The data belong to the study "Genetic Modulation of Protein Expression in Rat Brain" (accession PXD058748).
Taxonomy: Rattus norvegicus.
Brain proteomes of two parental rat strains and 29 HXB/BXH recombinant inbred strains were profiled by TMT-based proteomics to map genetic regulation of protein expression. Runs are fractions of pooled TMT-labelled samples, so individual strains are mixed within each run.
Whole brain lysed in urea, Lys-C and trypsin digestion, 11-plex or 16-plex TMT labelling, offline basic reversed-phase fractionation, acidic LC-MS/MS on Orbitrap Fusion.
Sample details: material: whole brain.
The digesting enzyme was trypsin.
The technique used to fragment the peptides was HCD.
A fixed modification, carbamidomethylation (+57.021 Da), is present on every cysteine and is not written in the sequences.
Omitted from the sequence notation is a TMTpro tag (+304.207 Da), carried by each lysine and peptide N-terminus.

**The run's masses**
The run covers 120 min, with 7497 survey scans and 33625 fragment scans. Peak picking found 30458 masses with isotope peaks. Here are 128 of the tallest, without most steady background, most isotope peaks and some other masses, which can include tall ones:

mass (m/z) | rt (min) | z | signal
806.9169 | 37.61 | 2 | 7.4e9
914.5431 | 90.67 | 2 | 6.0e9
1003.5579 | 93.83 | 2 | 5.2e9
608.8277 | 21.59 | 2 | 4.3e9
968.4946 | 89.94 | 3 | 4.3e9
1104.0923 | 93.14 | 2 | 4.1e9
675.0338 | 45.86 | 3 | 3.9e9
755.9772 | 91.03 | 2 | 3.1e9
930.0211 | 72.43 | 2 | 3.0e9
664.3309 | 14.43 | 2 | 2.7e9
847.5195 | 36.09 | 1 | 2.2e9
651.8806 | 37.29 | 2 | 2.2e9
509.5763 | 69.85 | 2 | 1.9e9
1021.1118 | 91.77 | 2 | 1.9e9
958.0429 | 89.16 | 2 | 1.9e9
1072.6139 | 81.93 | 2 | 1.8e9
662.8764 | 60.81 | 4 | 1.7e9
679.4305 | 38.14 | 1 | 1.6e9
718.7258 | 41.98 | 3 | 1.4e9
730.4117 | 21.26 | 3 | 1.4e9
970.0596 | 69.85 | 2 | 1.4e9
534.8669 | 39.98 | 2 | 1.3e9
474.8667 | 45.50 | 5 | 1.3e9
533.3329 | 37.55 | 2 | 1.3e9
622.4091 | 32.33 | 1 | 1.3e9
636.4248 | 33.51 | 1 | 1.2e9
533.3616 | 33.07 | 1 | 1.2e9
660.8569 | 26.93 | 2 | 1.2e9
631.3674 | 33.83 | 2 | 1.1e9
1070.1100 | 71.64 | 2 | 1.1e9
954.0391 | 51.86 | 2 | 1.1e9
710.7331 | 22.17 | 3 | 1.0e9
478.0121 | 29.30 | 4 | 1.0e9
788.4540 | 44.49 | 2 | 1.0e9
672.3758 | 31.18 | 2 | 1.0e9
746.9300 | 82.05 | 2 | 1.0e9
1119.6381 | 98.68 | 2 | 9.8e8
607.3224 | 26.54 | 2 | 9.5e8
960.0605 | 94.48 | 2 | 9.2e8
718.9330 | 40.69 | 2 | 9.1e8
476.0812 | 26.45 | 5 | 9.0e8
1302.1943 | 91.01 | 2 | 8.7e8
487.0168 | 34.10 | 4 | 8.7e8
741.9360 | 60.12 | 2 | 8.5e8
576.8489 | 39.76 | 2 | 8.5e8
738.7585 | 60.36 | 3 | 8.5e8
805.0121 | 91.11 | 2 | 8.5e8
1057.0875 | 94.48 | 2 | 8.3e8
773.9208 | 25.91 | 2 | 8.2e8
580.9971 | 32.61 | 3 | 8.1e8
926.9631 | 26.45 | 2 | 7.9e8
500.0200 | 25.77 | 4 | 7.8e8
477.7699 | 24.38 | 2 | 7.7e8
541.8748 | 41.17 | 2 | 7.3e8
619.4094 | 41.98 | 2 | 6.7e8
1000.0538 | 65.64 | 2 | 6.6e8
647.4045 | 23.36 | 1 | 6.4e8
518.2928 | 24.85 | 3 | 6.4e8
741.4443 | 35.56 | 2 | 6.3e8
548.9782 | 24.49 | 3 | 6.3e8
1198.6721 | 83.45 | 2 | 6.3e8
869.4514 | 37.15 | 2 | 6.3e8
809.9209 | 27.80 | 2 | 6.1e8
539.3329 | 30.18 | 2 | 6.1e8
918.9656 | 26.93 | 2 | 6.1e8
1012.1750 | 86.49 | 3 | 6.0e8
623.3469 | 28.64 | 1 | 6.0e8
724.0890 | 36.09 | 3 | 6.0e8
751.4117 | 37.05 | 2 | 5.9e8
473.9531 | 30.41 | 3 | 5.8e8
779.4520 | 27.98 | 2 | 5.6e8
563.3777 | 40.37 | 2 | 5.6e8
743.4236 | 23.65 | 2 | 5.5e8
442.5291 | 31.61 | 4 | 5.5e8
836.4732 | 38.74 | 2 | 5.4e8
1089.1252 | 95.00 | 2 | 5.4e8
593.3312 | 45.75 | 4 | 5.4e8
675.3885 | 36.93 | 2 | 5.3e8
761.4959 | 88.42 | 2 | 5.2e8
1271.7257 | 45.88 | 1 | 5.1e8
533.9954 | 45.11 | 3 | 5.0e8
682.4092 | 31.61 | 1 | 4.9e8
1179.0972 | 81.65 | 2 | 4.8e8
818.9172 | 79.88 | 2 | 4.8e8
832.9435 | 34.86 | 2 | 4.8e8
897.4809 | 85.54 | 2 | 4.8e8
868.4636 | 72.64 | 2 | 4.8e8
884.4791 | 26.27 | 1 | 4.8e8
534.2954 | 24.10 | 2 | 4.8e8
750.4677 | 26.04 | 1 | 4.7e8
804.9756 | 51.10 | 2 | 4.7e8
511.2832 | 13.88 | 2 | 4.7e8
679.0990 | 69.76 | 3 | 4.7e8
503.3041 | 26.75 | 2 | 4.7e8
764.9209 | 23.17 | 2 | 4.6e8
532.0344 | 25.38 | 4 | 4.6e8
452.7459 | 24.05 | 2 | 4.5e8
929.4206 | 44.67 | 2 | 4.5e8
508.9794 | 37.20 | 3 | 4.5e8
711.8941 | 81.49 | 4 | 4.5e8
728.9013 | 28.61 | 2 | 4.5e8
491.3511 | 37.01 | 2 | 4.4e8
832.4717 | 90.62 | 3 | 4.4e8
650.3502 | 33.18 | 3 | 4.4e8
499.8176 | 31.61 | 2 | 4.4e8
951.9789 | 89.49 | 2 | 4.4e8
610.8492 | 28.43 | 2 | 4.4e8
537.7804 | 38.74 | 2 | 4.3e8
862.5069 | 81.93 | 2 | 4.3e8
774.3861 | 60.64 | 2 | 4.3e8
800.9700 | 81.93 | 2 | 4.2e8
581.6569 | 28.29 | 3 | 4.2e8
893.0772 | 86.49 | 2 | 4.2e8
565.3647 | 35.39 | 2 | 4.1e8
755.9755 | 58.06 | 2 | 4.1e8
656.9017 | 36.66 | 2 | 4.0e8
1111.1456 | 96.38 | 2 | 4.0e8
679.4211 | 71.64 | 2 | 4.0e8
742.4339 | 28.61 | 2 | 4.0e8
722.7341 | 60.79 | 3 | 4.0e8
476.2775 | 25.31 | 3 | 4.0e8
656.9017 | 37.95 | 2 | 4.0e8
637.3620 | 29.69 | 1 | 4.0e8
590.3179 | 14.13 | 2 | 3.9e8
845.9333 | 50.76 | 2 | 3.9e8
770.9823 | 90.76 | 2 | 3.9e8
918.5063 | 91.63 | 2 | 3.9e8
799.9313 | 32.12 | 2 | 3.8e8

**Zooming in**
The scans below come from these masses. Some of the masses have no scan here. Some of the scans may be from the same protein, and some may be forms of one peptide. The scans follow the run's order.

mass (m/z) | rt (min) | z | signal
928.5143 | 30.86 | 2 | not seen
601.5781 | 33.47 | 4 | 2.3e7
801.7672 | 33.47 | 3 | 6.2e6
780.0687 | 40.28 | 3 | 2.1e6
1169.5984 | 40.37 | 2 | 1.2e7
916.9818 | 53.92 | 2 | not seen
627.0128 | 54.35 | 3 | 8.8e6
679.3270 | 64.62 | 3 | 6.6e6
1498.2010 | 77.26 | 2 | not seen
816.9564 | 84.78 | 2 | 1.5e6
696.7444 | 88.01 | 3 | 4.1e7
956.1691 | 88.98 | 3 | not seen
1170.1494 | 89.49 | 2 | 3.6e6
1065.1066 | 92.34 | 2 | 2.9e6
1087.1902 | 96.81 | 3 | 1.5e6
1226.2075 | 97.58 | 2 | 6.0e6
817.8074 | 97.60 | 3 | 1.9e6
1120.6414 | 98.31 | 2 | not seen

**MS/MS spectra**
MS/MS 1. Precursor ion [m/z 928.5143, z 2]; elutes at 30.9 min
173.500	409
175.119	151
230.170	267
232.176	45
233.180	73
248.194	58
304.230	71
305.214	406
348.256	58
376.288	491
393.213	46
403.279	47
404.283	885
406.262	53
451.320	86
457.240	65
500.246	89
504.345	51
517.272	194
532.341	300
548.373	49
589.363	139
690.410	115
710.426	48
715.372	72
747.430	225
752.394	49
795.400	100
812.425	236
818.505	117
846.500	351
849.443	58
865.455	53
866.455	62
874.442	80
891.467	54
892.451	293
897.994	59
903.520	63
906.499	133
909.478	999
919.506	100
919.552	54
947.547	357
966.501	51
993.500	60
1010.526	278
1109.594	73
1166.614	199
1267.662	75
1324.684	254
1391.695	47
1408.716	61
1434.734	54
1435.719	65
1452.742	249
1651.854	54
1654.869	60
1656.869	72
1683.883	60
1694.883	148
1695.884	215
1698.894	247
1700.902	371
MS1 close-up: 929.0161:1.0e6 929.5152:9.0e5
Fragment matches: [(175.119, "y1"), (305.214, "cleaved tag"), (376.288, "a1"), (393.213, "int(TPPP)"), (404.283, "b1"), (500.246, "y5-NH3"), (504.345, "a2"), (517.272, "y5"), (532.341, "b2"), (589.363, "b3"), (690.410, "b4"), (715.372, "y7"), (747.430, "b5"), (795.400, "y8-NH3"), (812.425, "y8"), (818.505, "a6"), (846.500, "b6"), (891.467, "y9-H2O"), (892.451, "y9-NH3"), (909.478, "y9"), (919.506, "prec-H2O^2+"), (919.552, "a7"), (947.547, "b7"), (993.500, "y10-NH3"), (1010.526, "y10"), (1109.594, "y11"), (1166.614, "y12"), (1267.662, "y13"), (1324.684, "y14"), (1434.734, "y15-H2O"), (1435.719, "y15-NH3"), (1452.742, "y15")]
Best hit: VQGTGVTPPPTPSGTR
Certainty: 0.99
Competing matches: none in contention

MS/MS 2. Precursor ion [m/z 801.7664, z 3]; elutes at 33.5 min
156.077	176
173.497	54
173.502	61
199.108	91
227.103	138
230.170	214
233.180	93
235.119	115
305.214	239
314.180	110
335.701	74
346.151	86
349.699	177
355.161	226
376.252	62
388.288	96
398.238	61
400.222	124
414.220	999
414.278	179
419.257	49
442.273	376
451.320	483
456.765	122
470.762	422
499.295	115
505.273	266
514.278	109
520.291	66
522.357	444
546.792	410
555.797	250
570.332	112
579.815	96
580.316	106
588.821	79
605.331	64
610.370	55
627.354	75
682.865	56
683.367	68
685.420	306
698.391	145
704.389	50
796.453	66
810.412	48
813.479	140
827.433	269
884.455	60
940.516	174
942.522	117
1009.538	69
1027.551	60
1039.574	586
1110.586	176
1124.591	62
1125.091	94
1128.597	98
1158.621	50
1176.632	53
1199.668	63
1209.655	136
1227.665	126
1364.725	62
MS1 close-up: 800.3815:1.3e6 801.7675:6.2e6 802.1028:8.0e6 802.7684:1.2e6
Fragment matches: [(199.108, "int(PE-CO)"), (227.103, "int(PE)"), (235.119, "int(HP)"), (305.214, "cleaved tag"), (314.180, "b4^2+"), (349.699, "b5^2+"), (355.161, "int(PEQ)"), (414.220, "b6^2+"), (414.278, "a1"), (442.273, "b1"), (451.320, "y1"), (470.762, "b7^2+"), (499.295, "b2"), (505.273, "b8-H2O^2+"), (514.278, "b8^2+"), (520.291, "y6^2+"), (522.357, "y2"), (555.797, "b9-H2O^2+"), (570.332, "b3"), (579.815, "y7-H2O^2+"), (580.316, "y7-H2O^2+ isotope"), (588.821, "y7^2+"), (605.331, "b10-H2O^2+"), (627.354, "b4"), (682.865, "b11^2+"), (683.367, "b11^2+ isotope"), (685.420, "y3"), (698.391, "b5"), (796.453, "y4-NH3"), (813.479, "y4"), (827.433, "b6"), (940.516, "b7"), (942.522, "y5"), (1009.538, "b8-H2O"), (1027.551, "b8"), (1039.574, "y6"), (1110.586, "b9-H2O"), (1128.597, "b9"), (1158.621, "y7-H2O"), (1176.632, "y7"), (1199.668, "a10"), (1209.655, "b10-H2O"), (1227.665, "b10"), (1364.725, "b11")]
Best hit: HGAGAEISTVHPEQYAK
Certainty: 0.99
Competing matches: none in contention

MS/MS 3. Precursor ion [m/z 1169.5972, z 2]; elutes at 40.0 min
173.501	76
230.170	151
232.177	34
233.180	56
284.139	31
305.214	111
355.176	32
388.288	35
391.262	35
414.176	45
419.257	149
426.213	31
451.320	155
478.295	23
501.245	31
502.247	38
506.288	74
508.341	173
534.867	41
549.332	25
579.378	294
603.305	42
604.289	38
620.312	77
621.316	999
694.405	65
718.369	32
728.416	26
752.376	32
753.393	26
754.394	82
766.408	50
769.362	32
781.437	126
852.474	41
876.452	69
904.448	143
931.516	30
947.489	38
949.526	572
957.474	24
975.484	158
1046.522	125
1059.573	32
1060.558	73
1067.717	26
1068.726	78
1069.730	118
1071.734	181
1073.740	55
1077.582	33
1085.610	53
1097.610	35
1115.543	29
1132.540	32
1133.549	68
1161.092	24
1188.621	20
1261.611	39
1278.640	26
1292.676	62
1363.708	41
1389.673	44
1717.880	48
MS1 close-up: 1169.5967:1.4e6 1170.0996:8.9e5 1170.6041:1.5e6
Fragment matches: [(284.139, "int(PW)"), (305.214, "cleaved tag"), (355.176, "int(PWA)"), (391.262, "a1"), (419.257, "b1"), (426.213, "int(PWAA)"), (451.320, "y1"), (478.295, "a2"), (506.288, "b2"), (508.341, "y2"), (579.378, "y3"), (603.305, "b3-H2O"), (604.289, "b3-NH3"), (621.316, "b3"), (694.405, "y4"), (718.369, "b4"), (781.437, "y5"), (852.474, "y6"), (876.452, "a5"), (904.448, "b5"), (931.516, "y7-H2O"), (947.489, "a6"), (949.526, "y7"), (957.474, "b6-H2O"), (975.484, "b6"), (1046.522, "b7"), (1059.573, "y8-H2O"), (1060.558, "y8-NH3"), (1077.582, "y8"), (1115.543, "b8-H2O"), (1133.549, "b8"), (1161.092, "prec-NH3^2+"), (1188.621, "y9-NH3"), (1261.611, "b9"), (1292.676, "y10"), (1363.708, "y11"), (1389.673, "b10"), (1717.880, "y14")]
Best hit: NSDPWAASQQPASDAGK
Certainty: 0.99
Competing matches: none in contention

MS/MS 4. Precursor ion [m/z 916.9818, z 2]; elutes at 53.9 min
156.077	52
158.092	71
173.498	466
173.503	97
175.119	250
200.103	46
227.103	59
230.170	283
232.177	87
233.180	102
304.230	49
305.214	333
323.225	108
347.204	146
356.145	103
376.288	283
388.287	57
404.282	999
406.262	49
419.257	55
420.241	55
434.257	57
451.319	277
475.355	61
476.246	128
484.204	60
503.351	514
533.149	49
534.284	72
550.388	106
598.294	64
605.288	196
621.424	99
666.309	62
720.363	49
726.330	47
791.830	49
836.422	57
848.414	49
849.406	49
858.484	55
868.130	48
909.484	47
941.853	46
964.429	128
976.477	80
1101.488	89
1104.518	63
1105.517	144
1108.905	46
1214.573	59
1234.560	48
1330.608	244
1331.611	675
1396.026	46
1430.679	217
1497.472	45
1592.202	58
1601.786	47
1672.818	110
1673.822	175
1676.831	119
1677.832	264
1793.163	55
Fragment matches: [(158.092, "y1-NH3"), (175.119, "y1"), (305.214, "cleaved tag"), (347.204, "y3"), (356.145, "int(PEE)"), (376.288, "a1"), (404.282, "b1"), (475.355, "a2"), (476.246, "y4"), (484.204, "int(PEEQ)"), (503.351, "b2"), (605.288, "y5"), (726.330, "int(PEEQLE)"), (858.484, "b5"), (1104.518, "y9"), (1330.608, "y11")]
Best hit: VVPEEQLEEEATR
Certainty: 0.99
Competing matches: none in contention

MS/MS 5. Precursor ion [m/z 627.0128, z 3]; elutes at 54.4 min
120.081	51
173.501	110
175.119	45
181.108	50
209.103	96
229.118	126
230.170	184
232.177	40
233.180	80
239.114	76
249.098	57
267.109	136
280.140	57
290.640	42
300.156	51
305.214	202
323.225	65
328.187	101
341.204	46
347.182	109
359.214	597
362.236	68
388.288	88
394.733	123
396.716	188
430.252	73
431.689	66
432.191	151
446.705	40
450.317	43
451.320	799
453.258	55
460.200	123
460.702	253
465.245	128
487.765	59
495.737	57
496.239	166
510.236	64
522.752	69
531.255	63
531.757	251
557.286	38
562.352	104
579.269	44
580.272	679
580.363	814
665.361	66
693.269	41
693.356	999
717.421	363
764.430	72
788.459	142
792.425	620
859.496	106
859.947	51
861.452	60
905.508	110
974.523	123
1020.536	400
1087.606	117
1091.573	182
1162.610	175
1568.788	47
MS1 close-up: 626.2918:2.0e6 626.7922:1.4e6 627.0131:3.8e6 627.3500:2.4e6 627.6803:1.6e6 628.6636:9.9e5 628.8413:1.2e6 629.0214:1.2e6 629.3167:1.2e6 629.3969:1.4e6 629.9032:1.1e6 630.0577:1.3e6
Fragment matches: [(181.108, "int(AH-CO)"), (209.103, "int(AH)"), (229.118, "int(DL)"), (239.114, "int(HE-CO)"), (249.098, "int(HE-H2O)"), (267.109, "int(HE)"), (280.140, "int(AAH)"), (300.156, "int(LDA)"), (305.214, "cleaved tag"), (328.187, "int(DLV)"), (359.214, "y3^2+"), (394.733, "y4^2+"), (430.252, "y5^2+"), (451.320, "y1"), (465.245, "b1"), (487.765, "y6^2+"), (562.352, "y2-H2O"), (580.272, "b2"), (580.363, "y2"), (665.361, "a3"), (693.356, "b3"), (717.421, "y3"), (764.430, "a4"), (788.459, "y4"), (792.425, "b4"), (859.496, "y5"), (905.508, "b5"), (974.523, "y6"), (1020.536, "b6"), (1087.606, "y7"), (1091.573, "b7"), (1162.610, "b8")]
Best hit: CDLVLDAAHEK
Certainty: 0.99
Competing matches: none in contention

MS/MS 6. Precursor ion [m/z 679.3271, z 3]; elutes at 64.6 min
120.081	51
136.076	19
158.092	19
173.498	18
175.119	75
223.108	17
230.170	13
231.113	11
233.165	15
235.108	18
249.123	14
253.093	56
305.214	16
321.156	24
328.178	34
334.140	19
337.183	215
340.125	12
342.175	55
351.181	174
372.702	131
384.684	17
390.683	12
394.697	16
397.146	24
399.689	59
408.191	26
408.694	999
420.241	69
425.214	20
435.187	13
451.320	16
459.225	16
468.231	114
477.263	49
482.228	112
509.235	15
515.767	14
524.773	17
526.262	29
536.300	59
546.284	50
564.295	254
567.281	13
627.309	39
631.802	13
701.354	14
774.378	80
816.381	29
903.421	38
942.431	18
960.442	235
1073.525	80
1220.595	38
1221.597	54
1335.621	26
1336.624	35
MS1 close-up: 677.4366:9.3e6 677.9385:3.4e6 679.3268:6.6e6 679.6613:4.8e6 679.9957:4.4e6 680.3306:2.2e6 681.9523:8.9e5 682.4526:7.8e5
Fragment matches: [(120.081, "imm. F"), (136.076, "imm. Y"), (158.092, "y1-NH3"), (175.119, "y1"), (231.113, "int(FT-H2O)"), (249.123, "int(FT)"), (253.093, "int(HD)"), (305.214, "cleaved tag"), (321.156, "y2-NH3"), (334.140, "int(GEF)"), (340.125, "int(SHD)"), (342.175, "b4-H2O^2+"), (351.181, "b4^2+"), (397.146, "int(GSHD)"), (399.689, "b5-H2O^2+"), (408.191, "y3-NH3"), (408.694, "b5^2+"), (420.241, "b1"), (425.214, "y3"), (435.187, "int(GEFT)"), (477.263, "b2"), (482.228, "b6^2+"), (509.235, "y4-NH3"), (526.262, "y4"), (536.300, "a3"), (546.284, "b3-H2O"), (564.295, "b3"), (567.281, "b8^2+"), (627.309, "y5"), (631.802, "b9^2+"), (701.354, "b4"), (774.378, "y6"), (816.381, "b5"), (903.421, "y7"), (942.431, "y8-H2O"), (960.442, "y8"), (1073.525, "y9"), (1220.595, "y10"), (1221.597, "y10 isotope"), (1335.621, "y11"), (1336.624, "y11 isotope")]
Best hit: DGSHDFIGEFTTSYR
Certainty: 0.99
Competing matches: none in contention

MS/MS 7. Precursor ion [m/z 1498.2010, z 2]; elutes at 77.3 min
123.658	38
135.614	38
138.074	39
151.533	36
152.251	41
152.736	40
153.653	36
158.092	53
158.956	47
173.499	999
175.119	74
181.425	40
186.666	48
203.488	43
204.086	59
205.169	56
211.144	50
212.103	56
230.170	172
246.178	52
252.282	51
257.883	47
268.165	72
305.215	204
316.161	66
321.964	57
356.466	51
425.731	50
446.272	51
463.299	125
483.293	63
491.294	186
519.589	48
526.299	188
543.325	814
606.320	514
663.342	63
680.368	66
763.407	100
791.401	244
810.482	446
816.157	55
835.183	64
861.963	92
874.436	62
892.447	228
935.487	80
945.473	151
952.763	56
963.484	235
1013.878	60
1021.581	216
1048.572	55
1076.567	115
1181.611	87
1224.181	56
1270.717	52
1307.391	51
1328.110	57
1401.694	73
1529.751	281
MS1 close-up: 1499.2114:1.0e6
Fragment matches: [(158.092, "y1-NH3"), (175.119, "y1"), (211.144, "int(IP)"), (212.103, "int(PN)"), (268.165, "int(PGI)"), (305.215, "cleaved tag"), (316.161, "y3-NH3"), (446.272, "y4"), (463.299, "a1"), (491.294, "b1"), (526.299, "y5-NH3"), (543.325, "y5"), (606.320, "b2"), (663.342, "b3"), (763.407, "a4"), (791.401, "b4"), (810.482, "y8"), (874.436, "b5-H2O"), (892.447, "b5"), (935.487, "a6"), (945.473, "b6-H2O"), (963.484, "b6"), (1021.581, "y10"), (1048.572, "a7"), (1076.567, "b7"), (1181.611, "y11"), (1401.694, "y13"), (1529.751, "y15")]
Best hit: WDGQTAICDDGAGYCPNPGIPIGTR
Certainty: 0.99
Competing matches: none in contention

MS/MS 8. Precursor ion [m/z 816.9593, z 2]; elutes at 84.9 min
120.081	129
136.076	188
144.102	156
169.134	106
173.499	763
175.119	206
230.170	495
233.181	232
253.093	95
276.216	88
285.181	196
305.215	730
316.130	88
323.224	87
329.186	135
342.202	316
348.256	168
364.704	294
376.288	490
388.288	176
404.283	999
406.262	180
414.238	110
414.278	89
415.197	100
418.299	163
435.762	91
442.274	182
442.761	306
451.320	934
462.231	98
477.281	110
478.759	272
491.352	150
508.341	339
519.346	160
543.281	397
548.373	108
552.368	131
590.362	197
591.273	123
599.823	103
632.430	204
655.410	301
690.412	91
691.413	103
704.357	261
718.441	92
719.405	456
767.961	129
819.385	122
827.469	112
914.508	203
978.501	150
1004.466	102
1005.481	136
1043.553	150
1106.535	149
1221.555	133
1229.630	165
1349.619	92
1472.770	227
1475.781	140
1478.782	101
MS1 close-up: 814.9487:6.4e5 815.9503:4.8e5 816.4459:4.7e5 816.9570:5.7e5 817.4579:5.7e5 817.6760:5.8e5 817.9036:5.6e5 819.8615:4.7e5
Fragment matches: [(120.081, "imm. F"), (305.215, "cleaved tag"), (376.288, "a1"), (404.283, "b1"), (415.197, "int(WEV)"), (451.320, "y1"), (508.341, "y2"), (590.362, "b2"), (655.410, "y3"), (691.413, "a3"), (719.405, "b3"), (914.508, "y5"), (978.501, "b5"), (1043.553, "y6"), (1229.630, "y7")]
Best hit: VWEVCFGK
Certainty: 0.99
Competing matches: none in contention

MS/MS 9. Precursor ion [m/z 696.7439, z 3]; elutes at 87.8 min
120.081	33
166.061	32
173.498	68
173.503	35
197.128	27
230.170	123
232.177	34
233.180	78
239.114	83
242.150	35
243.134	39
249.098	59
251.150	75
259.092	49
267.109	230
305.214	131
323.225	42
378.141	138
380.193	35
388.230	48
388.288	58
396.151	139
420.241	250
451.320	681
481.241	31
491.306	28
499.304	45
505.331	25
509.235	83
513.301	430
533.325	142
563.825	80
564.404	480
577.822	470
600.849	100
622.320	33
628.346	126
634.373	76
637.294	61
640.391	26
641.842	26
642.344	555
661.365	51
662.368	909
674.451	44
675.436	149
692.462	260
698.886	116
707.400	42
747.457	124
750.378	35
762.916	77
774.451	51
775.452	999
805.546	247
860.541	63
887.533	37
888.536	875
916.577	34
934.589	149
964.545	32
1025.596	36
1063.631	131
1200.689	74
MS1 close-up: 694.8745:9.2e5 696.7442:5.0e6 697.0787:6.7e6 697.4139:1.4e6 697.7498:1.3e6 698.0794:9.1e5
Fragment matches: [(239.114, "int(HE-CO)"), (242.150, "int(LQ)"), (243.134, "int(IE)"), (249.098, "int(HE-H2O)"), (251.150, "int(IH)"), (259.092, "int(EE)"), (267.109, "int(HE)"), (305.214, "cleaved tag"), (378.141, "int(HEE-H2O)"), (380.193, "int(IHE)"), (396.151, "int(HEE)"), (420.241, "b1"), (451.320, "y1"), (505.331, "a2"), (509.235, "int(IHEE)"), (513.301, "b6^2+"), (533.325, "b2"), (564.404, "y2"), (577.822, "b7^2+"), (600.849, "y7^2+"), (634.373, "a3"), (642.344, "b8^2+"), (662.368, "b3"), (674.451, "y3-H2O"), (675.436, "y3-NH3"), (692.462, "y3"), (698.886, "b9^2+"), (747.457, "a4"), (762.916, "b10^2+"), (775.452, "b4"), (805.546, "y4"), (860.541, "a5"), (888.536, "b5"), (916.577, "y5-H2O"), (934.589, "y5"), (1025.596, "b6"), (1063.631, "y6"), (1200.689, "y7")]
Best hit: DIEIIHEELQLK
Certainty: 0.99
Competing matches: none in contention

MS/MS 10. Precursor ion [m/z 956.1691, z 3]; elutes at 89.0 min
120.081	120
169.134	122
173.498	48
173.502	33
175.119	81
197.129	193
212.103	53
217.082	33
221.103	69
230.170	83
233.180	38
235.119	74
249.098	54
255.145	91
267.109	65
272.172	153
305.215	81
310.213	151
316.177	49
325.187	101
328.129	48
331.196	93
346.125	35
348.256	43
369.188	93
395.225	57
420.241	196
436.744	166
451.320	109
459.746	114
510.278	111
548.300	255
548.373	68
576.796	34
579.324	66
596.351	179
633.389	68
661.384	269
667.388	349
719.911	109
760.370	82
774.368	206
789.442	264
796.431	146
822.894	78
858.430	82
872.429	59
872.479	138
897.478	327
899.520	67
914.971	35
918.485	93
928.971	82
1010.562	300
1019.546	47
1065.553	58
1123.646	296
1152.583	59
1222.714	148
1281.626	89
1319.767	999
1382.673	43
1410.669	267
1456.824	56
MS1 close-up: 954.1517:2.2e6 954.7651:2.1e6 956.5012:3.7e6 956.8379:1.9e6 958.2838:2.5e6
Fragment matches: [(305.215, "cleaved tag"), (451.320, "y1"), (548.300, "b2"), (633.389, "a3"), (661.384, "b3"), (774.368, "b11^2+"), (822.894, "b12^2+"), (1222.714, "y8"), (1319.767, "y9")]
Best hit: ENLM[Oxidation]ASDHLDTPMLRSGNLK
Certainty: 0.90
Competing matches: none in contention

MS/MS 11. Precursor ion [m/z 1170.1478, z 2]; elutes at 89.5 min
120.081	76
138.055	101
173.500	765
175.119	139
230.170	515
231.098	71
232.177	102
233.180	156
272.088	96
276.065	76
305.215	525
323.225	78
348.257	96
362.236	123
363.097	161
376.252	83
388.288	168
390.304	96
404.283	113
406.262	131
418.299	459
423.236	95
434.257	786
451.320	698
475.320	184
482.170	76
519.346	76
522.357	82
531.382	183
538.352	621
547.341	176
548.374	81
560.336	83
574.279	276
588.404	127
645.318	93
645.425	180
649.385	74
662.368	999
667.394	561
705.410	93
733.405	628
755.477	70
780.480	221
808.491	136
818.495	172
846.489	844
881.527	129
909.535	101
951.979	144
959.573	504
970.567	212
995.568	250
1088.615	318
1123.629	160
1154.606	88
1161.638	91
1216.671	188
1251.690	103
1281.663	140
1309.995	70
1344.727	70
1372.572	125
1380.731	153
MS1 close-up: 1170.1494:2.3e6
Fragment matches: [(305.215, "cleaved tag"), (406.262, "a1"), (434.257, "b1"), (451.320, "y1"), (519.346, "a2"), (538.352, "y2"), (547.341, "b2"), (649.385, "y3-H2O"), (662.368, "b3"), (667.394, "y3"), (705.410, "a4"), (733.405, "b4"), (780.480, "y4"), (818.495, "a5"), (846.489, "b5"), (881.527, "y5"), (959.573, "b6"), (995.568, "y6"), (1088.615, "b7"), (1123.629, "y7"), (1161.638, "prec-NH3^2+"), (1216.671, "b8"), (1251.690, "y8"), (1344.727, "b9"), (1380.731, "y9")]
Best hit: ELDALLEQQNTIESK
Certainty: 0.99
Competing matches: none in contention

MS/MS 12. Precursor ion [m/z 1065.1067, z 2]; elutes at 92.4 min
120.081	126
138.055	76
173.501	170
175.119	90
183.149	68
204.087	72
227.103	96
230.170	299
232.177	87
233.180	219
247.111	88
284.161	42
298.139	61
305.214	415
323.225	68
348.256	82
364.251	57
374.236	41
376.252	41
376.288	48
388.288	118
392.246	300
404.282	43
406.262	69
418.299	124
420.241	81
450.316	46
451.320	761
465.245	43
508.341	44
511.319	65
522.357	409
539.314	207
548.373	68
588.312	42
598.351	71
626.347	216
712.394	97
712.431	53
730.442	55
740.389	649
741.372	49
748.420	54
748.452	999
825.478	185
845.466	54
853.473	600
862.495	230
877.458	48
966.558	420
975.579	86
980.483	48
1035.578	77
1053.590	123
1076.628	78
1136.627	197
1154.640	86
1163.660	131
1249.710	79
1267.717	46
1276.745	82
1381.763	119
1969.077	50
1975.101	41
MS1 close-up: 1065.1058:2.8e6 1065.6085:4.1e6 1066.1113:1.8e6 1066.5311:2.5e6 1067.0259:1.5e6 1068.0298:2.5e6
Fragment matches: [(120.081, "imm. F"), (227.103, "int(PE)"), (298.139, "int(PEA)"), (305.214, "cleaved tag"), (364.251, "a1"), (392.246, "b1"), (451.320, "y1"), (511.319, "a2"), (522.357, "y2"), (539.314, "b2"), (598.351, "a3"), (626.347, "b3"), (712.394, "a4"), (730.442, "y4-H2O"), (740.389, "b4"), (748.452, "y4"), (825.478, "a5"), (845.466, "y5-NH3"), (853.473, "b5"), (862.495, "y5"), (966.558, "b6"), (975.579, "y6"), (1035.578, "b7-H2O"), (1053.590, "b7"), (1076.628, "y7"), (1136.627, "b8-H2O"), (1154.640, "b8"), (1163.660, "y8"), (1249.710, "b9-H2O"), (1267.717, "b9"), (1276.745, "y9"), (1381.763, "b10")]
Best hit: SFSNIISTLNPEAK
Certainty: 0.99
Competing matches: none in contention

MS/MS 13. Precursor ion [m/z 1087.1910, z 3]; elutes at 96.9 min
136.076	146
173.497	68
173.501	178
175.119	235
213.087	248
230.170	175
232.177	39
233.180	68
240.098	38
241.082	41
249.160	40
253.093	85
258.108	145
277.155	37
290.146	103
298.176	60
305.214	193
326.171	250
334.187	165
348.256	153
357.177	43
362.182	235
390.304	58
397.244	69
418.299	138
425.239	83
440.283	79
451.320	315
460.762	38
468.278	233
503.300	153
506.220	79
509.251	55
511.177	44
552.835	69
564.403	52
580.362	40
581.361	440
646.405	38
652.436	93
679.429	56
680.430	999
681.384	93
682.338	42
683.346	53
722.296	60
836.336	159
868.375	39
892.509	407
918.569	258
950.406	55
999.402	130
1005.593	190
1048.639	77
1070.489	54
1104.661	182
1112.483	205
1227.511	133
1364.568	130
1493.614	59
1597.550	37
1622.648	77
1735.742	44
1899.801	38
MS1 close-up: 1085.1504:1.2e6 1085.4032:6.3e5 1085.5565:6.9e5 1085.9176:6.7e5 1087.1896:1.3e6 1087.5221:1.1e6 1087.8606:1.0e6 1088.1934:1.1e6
Fragment matches: [(136.076, "imm. Y"), (175.119, "y1"), (213.087, "int(PD)"), (240.098, "int(QE-H2O)"), (249.160, "int(YI-CO)"), (253.093, "int(HD)"), (258.108, "int(QE)"), (277.155, "int(YI)"), (290.146, "y2"), (305.214, "cleaved tag"), (326.171, "int(PDL)"), (357.177, "int(VQE)"), (425.239, "int(LVPD)"), (440.283, "a1"), (468.278, "b1"), (506.220, "y4"), (511.177, "int(EEHD)"), (581.361, "b2"), (652.436, "a3"), (680.430, "b3"), (682.338, "int(PDLVQE)"), (722.296, "y6"), (836.336, "y7"), (868.375, "y14^2+"), (892.509, "b5"), (999.402, "y8"), (1005.593, "b6"), (1104.661, "b7"), (1112.483, "y9"), (1227.511, "y10"), (1364.568, "y11"), (1493.614, "y12"), (1622.648, "y13"), (1735.742, "y14")]
Best hit: YLVPDLVQEYIEEHDLYNSESEDR
Certainty: 0.99
Competing matches: none in contention

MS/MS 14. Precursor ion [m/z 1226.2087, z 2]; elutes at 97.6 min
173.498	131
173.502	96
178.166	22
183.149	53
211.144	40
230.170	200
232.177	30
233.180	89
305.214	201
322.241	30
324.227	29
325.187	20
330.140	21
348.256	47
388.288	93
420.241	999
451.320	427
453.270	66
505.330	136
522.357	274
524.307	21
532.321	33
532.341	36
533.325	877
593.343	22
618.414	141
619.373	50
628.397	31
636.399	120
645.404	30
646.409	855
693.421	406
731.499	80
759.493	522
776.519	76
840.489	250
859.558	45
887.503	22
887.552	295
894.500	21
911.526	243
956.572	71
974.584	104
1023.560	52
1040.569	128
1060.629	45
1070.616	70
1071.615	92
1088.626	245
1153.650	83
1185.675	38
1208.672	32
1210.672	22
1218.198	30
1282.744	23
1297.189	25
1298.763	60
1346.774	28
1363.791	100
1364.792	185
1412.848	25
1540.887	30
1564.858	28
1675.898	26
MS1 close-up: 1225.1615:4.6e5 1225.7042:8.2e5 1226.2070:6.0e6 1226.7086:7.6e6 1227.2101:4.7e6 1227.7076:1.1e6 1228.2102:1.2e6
Fragment matches: [(183.149, "int(PL-CO)"), (211.144, "int(PL)"), (305.214, "cleaved tag"), (324.227, "int(PLL)"), (325.187, "int(NPL)"), (330.140, "int(QSN)"), (420.241, "b1"), (451.320, "y1"), (453.270, "int(PLLE)"), (505.330, "a2"), (522.357, "y2"), (524.307, "int(PLLEA)"), (533.325, "b2"), (618.414, "a3"), (619.373, "y3-NH3"), (628.397, "b3-H2O"), (636.399, "y3"), (646.409, "b3"), (693.421, "y4"), (731.499, "a4"), (759.493, "b4"), (840.489, "y5"), (859.558, "a5"), (887.552, "b5"), (894.500, "y6-NH3"), (911.526, "y6"), (956.572, "b6-H2O"), (974.584, "b6"), (1040.569, "y7"), (1060.629, "a7"), (1070.616, "b7-H2O"), (1071.615, "b7-H2O isotope"), (1088.626, "b7"), (1153.650, "y8"), (1185.675, "b8"), (1298.763, "b9"), (1346.774, "y10-NH3"), (1363.791, "y10"), (1540.887, "b11"), (1564.858, "y12"), (1675.898, "y13-NH3")]
Best hit: DIILQSNPLLEAFGNAK
Certainty: 0.99
Competing matches: none in contention

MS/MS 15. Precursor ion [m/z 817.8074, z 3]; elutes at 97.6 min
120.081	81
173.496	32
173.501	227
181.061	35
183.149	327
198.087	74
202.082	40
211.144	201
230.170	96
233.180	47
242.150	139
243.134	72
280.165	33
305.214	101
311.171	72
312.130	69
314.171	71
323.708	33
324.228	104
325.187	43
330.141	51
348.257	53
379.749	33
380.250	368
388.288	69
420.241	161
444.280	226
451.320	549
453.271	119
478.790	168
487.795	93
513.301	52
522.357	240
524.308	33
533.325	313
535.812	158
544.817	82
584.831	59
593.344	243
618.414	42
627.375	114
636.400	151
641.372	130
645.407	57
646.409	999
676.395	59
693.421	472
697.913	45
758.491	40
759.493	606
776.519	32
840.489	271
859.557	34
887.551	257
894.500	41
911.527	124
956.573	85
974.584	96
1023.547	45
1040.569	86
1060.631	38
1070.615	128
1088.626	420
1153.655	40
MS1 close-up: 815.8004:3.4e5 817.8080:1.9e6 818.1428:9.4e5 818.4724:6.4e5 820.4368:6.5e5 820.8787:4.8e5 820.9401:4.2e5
The same neutral mass as scan 14, at another charge and at about the same time. The peaks in common include scan 14's y1, y2, y3, y4, y5, y6, y7 and y8.
Fragment matches: [(120.081, "imm. F"), (183.149, "int(PL-CO)"), (202.082, "int(SN)"), (211.144, "int(PL)"), (242.150, "int(LQ)"), (243.134, "int(LE)"), (305.214, "cleaved tag"), (312.130, "int(QSN-H2O)"), (314.171, "int(LEA)"), (324.228, "int(PLL)"), (325.187, "int(NPL)"), (330.141, "int(QSN)"), (420.241, "b1"), (451.320, "y1"), (453.271, "int(PLLE)"), (522.357, "y2"), (524.308, "int(PLLEA)"), (533.325, "b2"), (618.414, "a3"), (636.400, "y3"), (646.409, "b3"), (676.395, "y4-NH3"), (693.421, "y4"), (759.493, "b4"), (840.489, "y5"), (859.557, "a5"), (887.551, "b5"), (894.500, "y6-NH3"), (911.527, "y6"), (956.573, "b6-H2O"), (974.584, "b6"), (1023.547, "y7-NH3"), (1040.569, "y7"), (1060.631, "a7"), (1070.615, "b7-H2O"), (1088.626, "b7"), (1153.655, "y8")]
Best hit: DIILQSNPLLEAFGNAK
Certainty: 0.99
Competing matches: none in contention

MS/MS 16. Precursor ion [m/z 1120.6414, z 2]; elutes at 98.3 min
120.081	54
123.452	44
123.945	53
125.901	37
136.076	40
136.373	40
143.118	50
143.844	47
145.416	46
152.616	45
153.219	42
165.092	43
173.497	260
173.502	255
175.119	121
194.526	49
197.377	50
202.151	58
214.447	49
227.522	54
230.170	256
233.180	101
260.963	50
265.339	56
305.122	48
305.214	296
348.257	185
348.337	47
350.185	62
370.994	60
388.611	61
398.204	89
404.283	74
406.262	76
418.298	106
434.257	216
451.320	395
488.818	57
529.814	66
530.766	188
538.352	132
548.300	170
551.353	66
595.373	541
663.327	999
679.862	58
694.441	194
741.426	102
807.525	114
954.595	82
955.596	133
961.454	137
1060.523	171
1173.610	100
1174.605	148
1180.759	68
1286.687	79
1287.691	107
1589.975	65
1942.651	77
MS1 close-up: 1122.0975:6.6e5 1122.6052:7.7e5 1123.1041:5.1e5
Fragment matches: [(120.081, "imm. F"), (305.214, "cleaved tag"), (398.204, "int(PSNV)"), (406.262, "a1"), (434.257, "b1"), (451.320, "y1"), (538.352, "y2"), (548.300, "b2"), (595.373, "y3"), (663.327, "b3"), (694.441, "y4"), (807.525, "y5"), (954.595, "y6"), (961.454, "b6"), (1060.523, "b7"), (1173.610, "b8"), (1180.759, "y8"), (1286.687, "b9"), (1287.691, "b9 isotope")]
Best hit: ENDPSNVLLFLVGSK
Certainty: 0.99
Competing matches: none in contention

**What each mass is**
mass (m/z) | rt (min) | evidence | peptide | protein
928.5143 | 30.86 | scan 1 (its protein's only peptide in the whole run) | VQGTGVTPPPTPSGTR | Pdxdc1 (rests on one peptide)
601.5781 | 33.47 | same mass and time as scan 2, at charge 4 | HGAGAEISTVHPEQYAK | Pip4k2c
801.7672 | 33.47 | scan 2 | HGAGAEISTVHPEQYAK | Pip4k2c
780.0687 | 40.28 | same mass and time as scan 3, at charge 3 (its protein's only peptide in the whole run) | NSDPWAASQQPASDAGK | Epn2 (rests on one peptide)
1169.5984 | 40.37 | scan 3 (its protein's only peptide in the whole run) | NSDPWAASQQPASDAGK | Epn2 (rests on one peptide)
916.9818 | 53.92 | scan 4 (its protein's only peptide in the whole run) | VVPEEQLEEEATR | Echdc3 (rests on one peptide)
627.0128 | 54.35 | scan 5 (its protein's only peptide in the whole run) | CDLVLDAAHEK | Atxn2 (rests on one peptide)
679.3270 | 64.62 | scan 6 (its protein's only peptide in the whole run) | DGSHDFIGEFTTSYR | Cpne9 (rests on one peptide)
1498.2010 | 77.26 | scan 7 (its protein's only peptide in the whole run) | WDGQTAICDDGAGYCPNPGIPIGTR | Complement C2 (Q7TP05) (rests on one peptide)
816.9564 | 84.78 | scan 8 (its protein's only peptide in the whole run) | VWEVCFGK | Tbl2 (rests on one peptide)
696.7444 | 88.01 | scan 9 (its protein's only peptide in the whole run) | DIEIIHEELQLK | Ola1 (rests on one peptide)
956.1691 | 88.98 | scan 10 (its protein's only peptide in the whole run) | ENLM[Oxidation]ASDHLDTPMLRSGNLK | Itgb4 (rests on one peptide)
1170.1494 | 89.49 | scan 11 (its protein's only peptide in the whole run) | ELDALLEQQNTIESK | Cog4 (rests on one peptide)
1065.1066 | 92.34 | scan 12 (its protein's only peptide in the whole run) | SFSNIISTLNPEAK | Qpct (rests on one peptide)
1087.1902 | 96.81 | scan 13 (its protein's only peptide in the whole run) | YLVPDLVQEYIEEHDLYNSESEDR | Nmnat1 (rests on one peptide)
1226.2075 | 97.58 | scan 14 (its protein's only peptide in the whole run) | DIILQSNPLLEAFGNAK | Myo1e (rests on one peptide)
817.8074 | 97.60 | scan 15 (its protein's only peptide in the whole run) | DIILQSNPLLEAFGNAK | Myo1e (rests on one peptide)
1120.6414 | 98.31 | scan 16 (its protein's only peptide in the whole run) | ENDPSNVLLFLVGSK | Rab34 (rests on one peptide)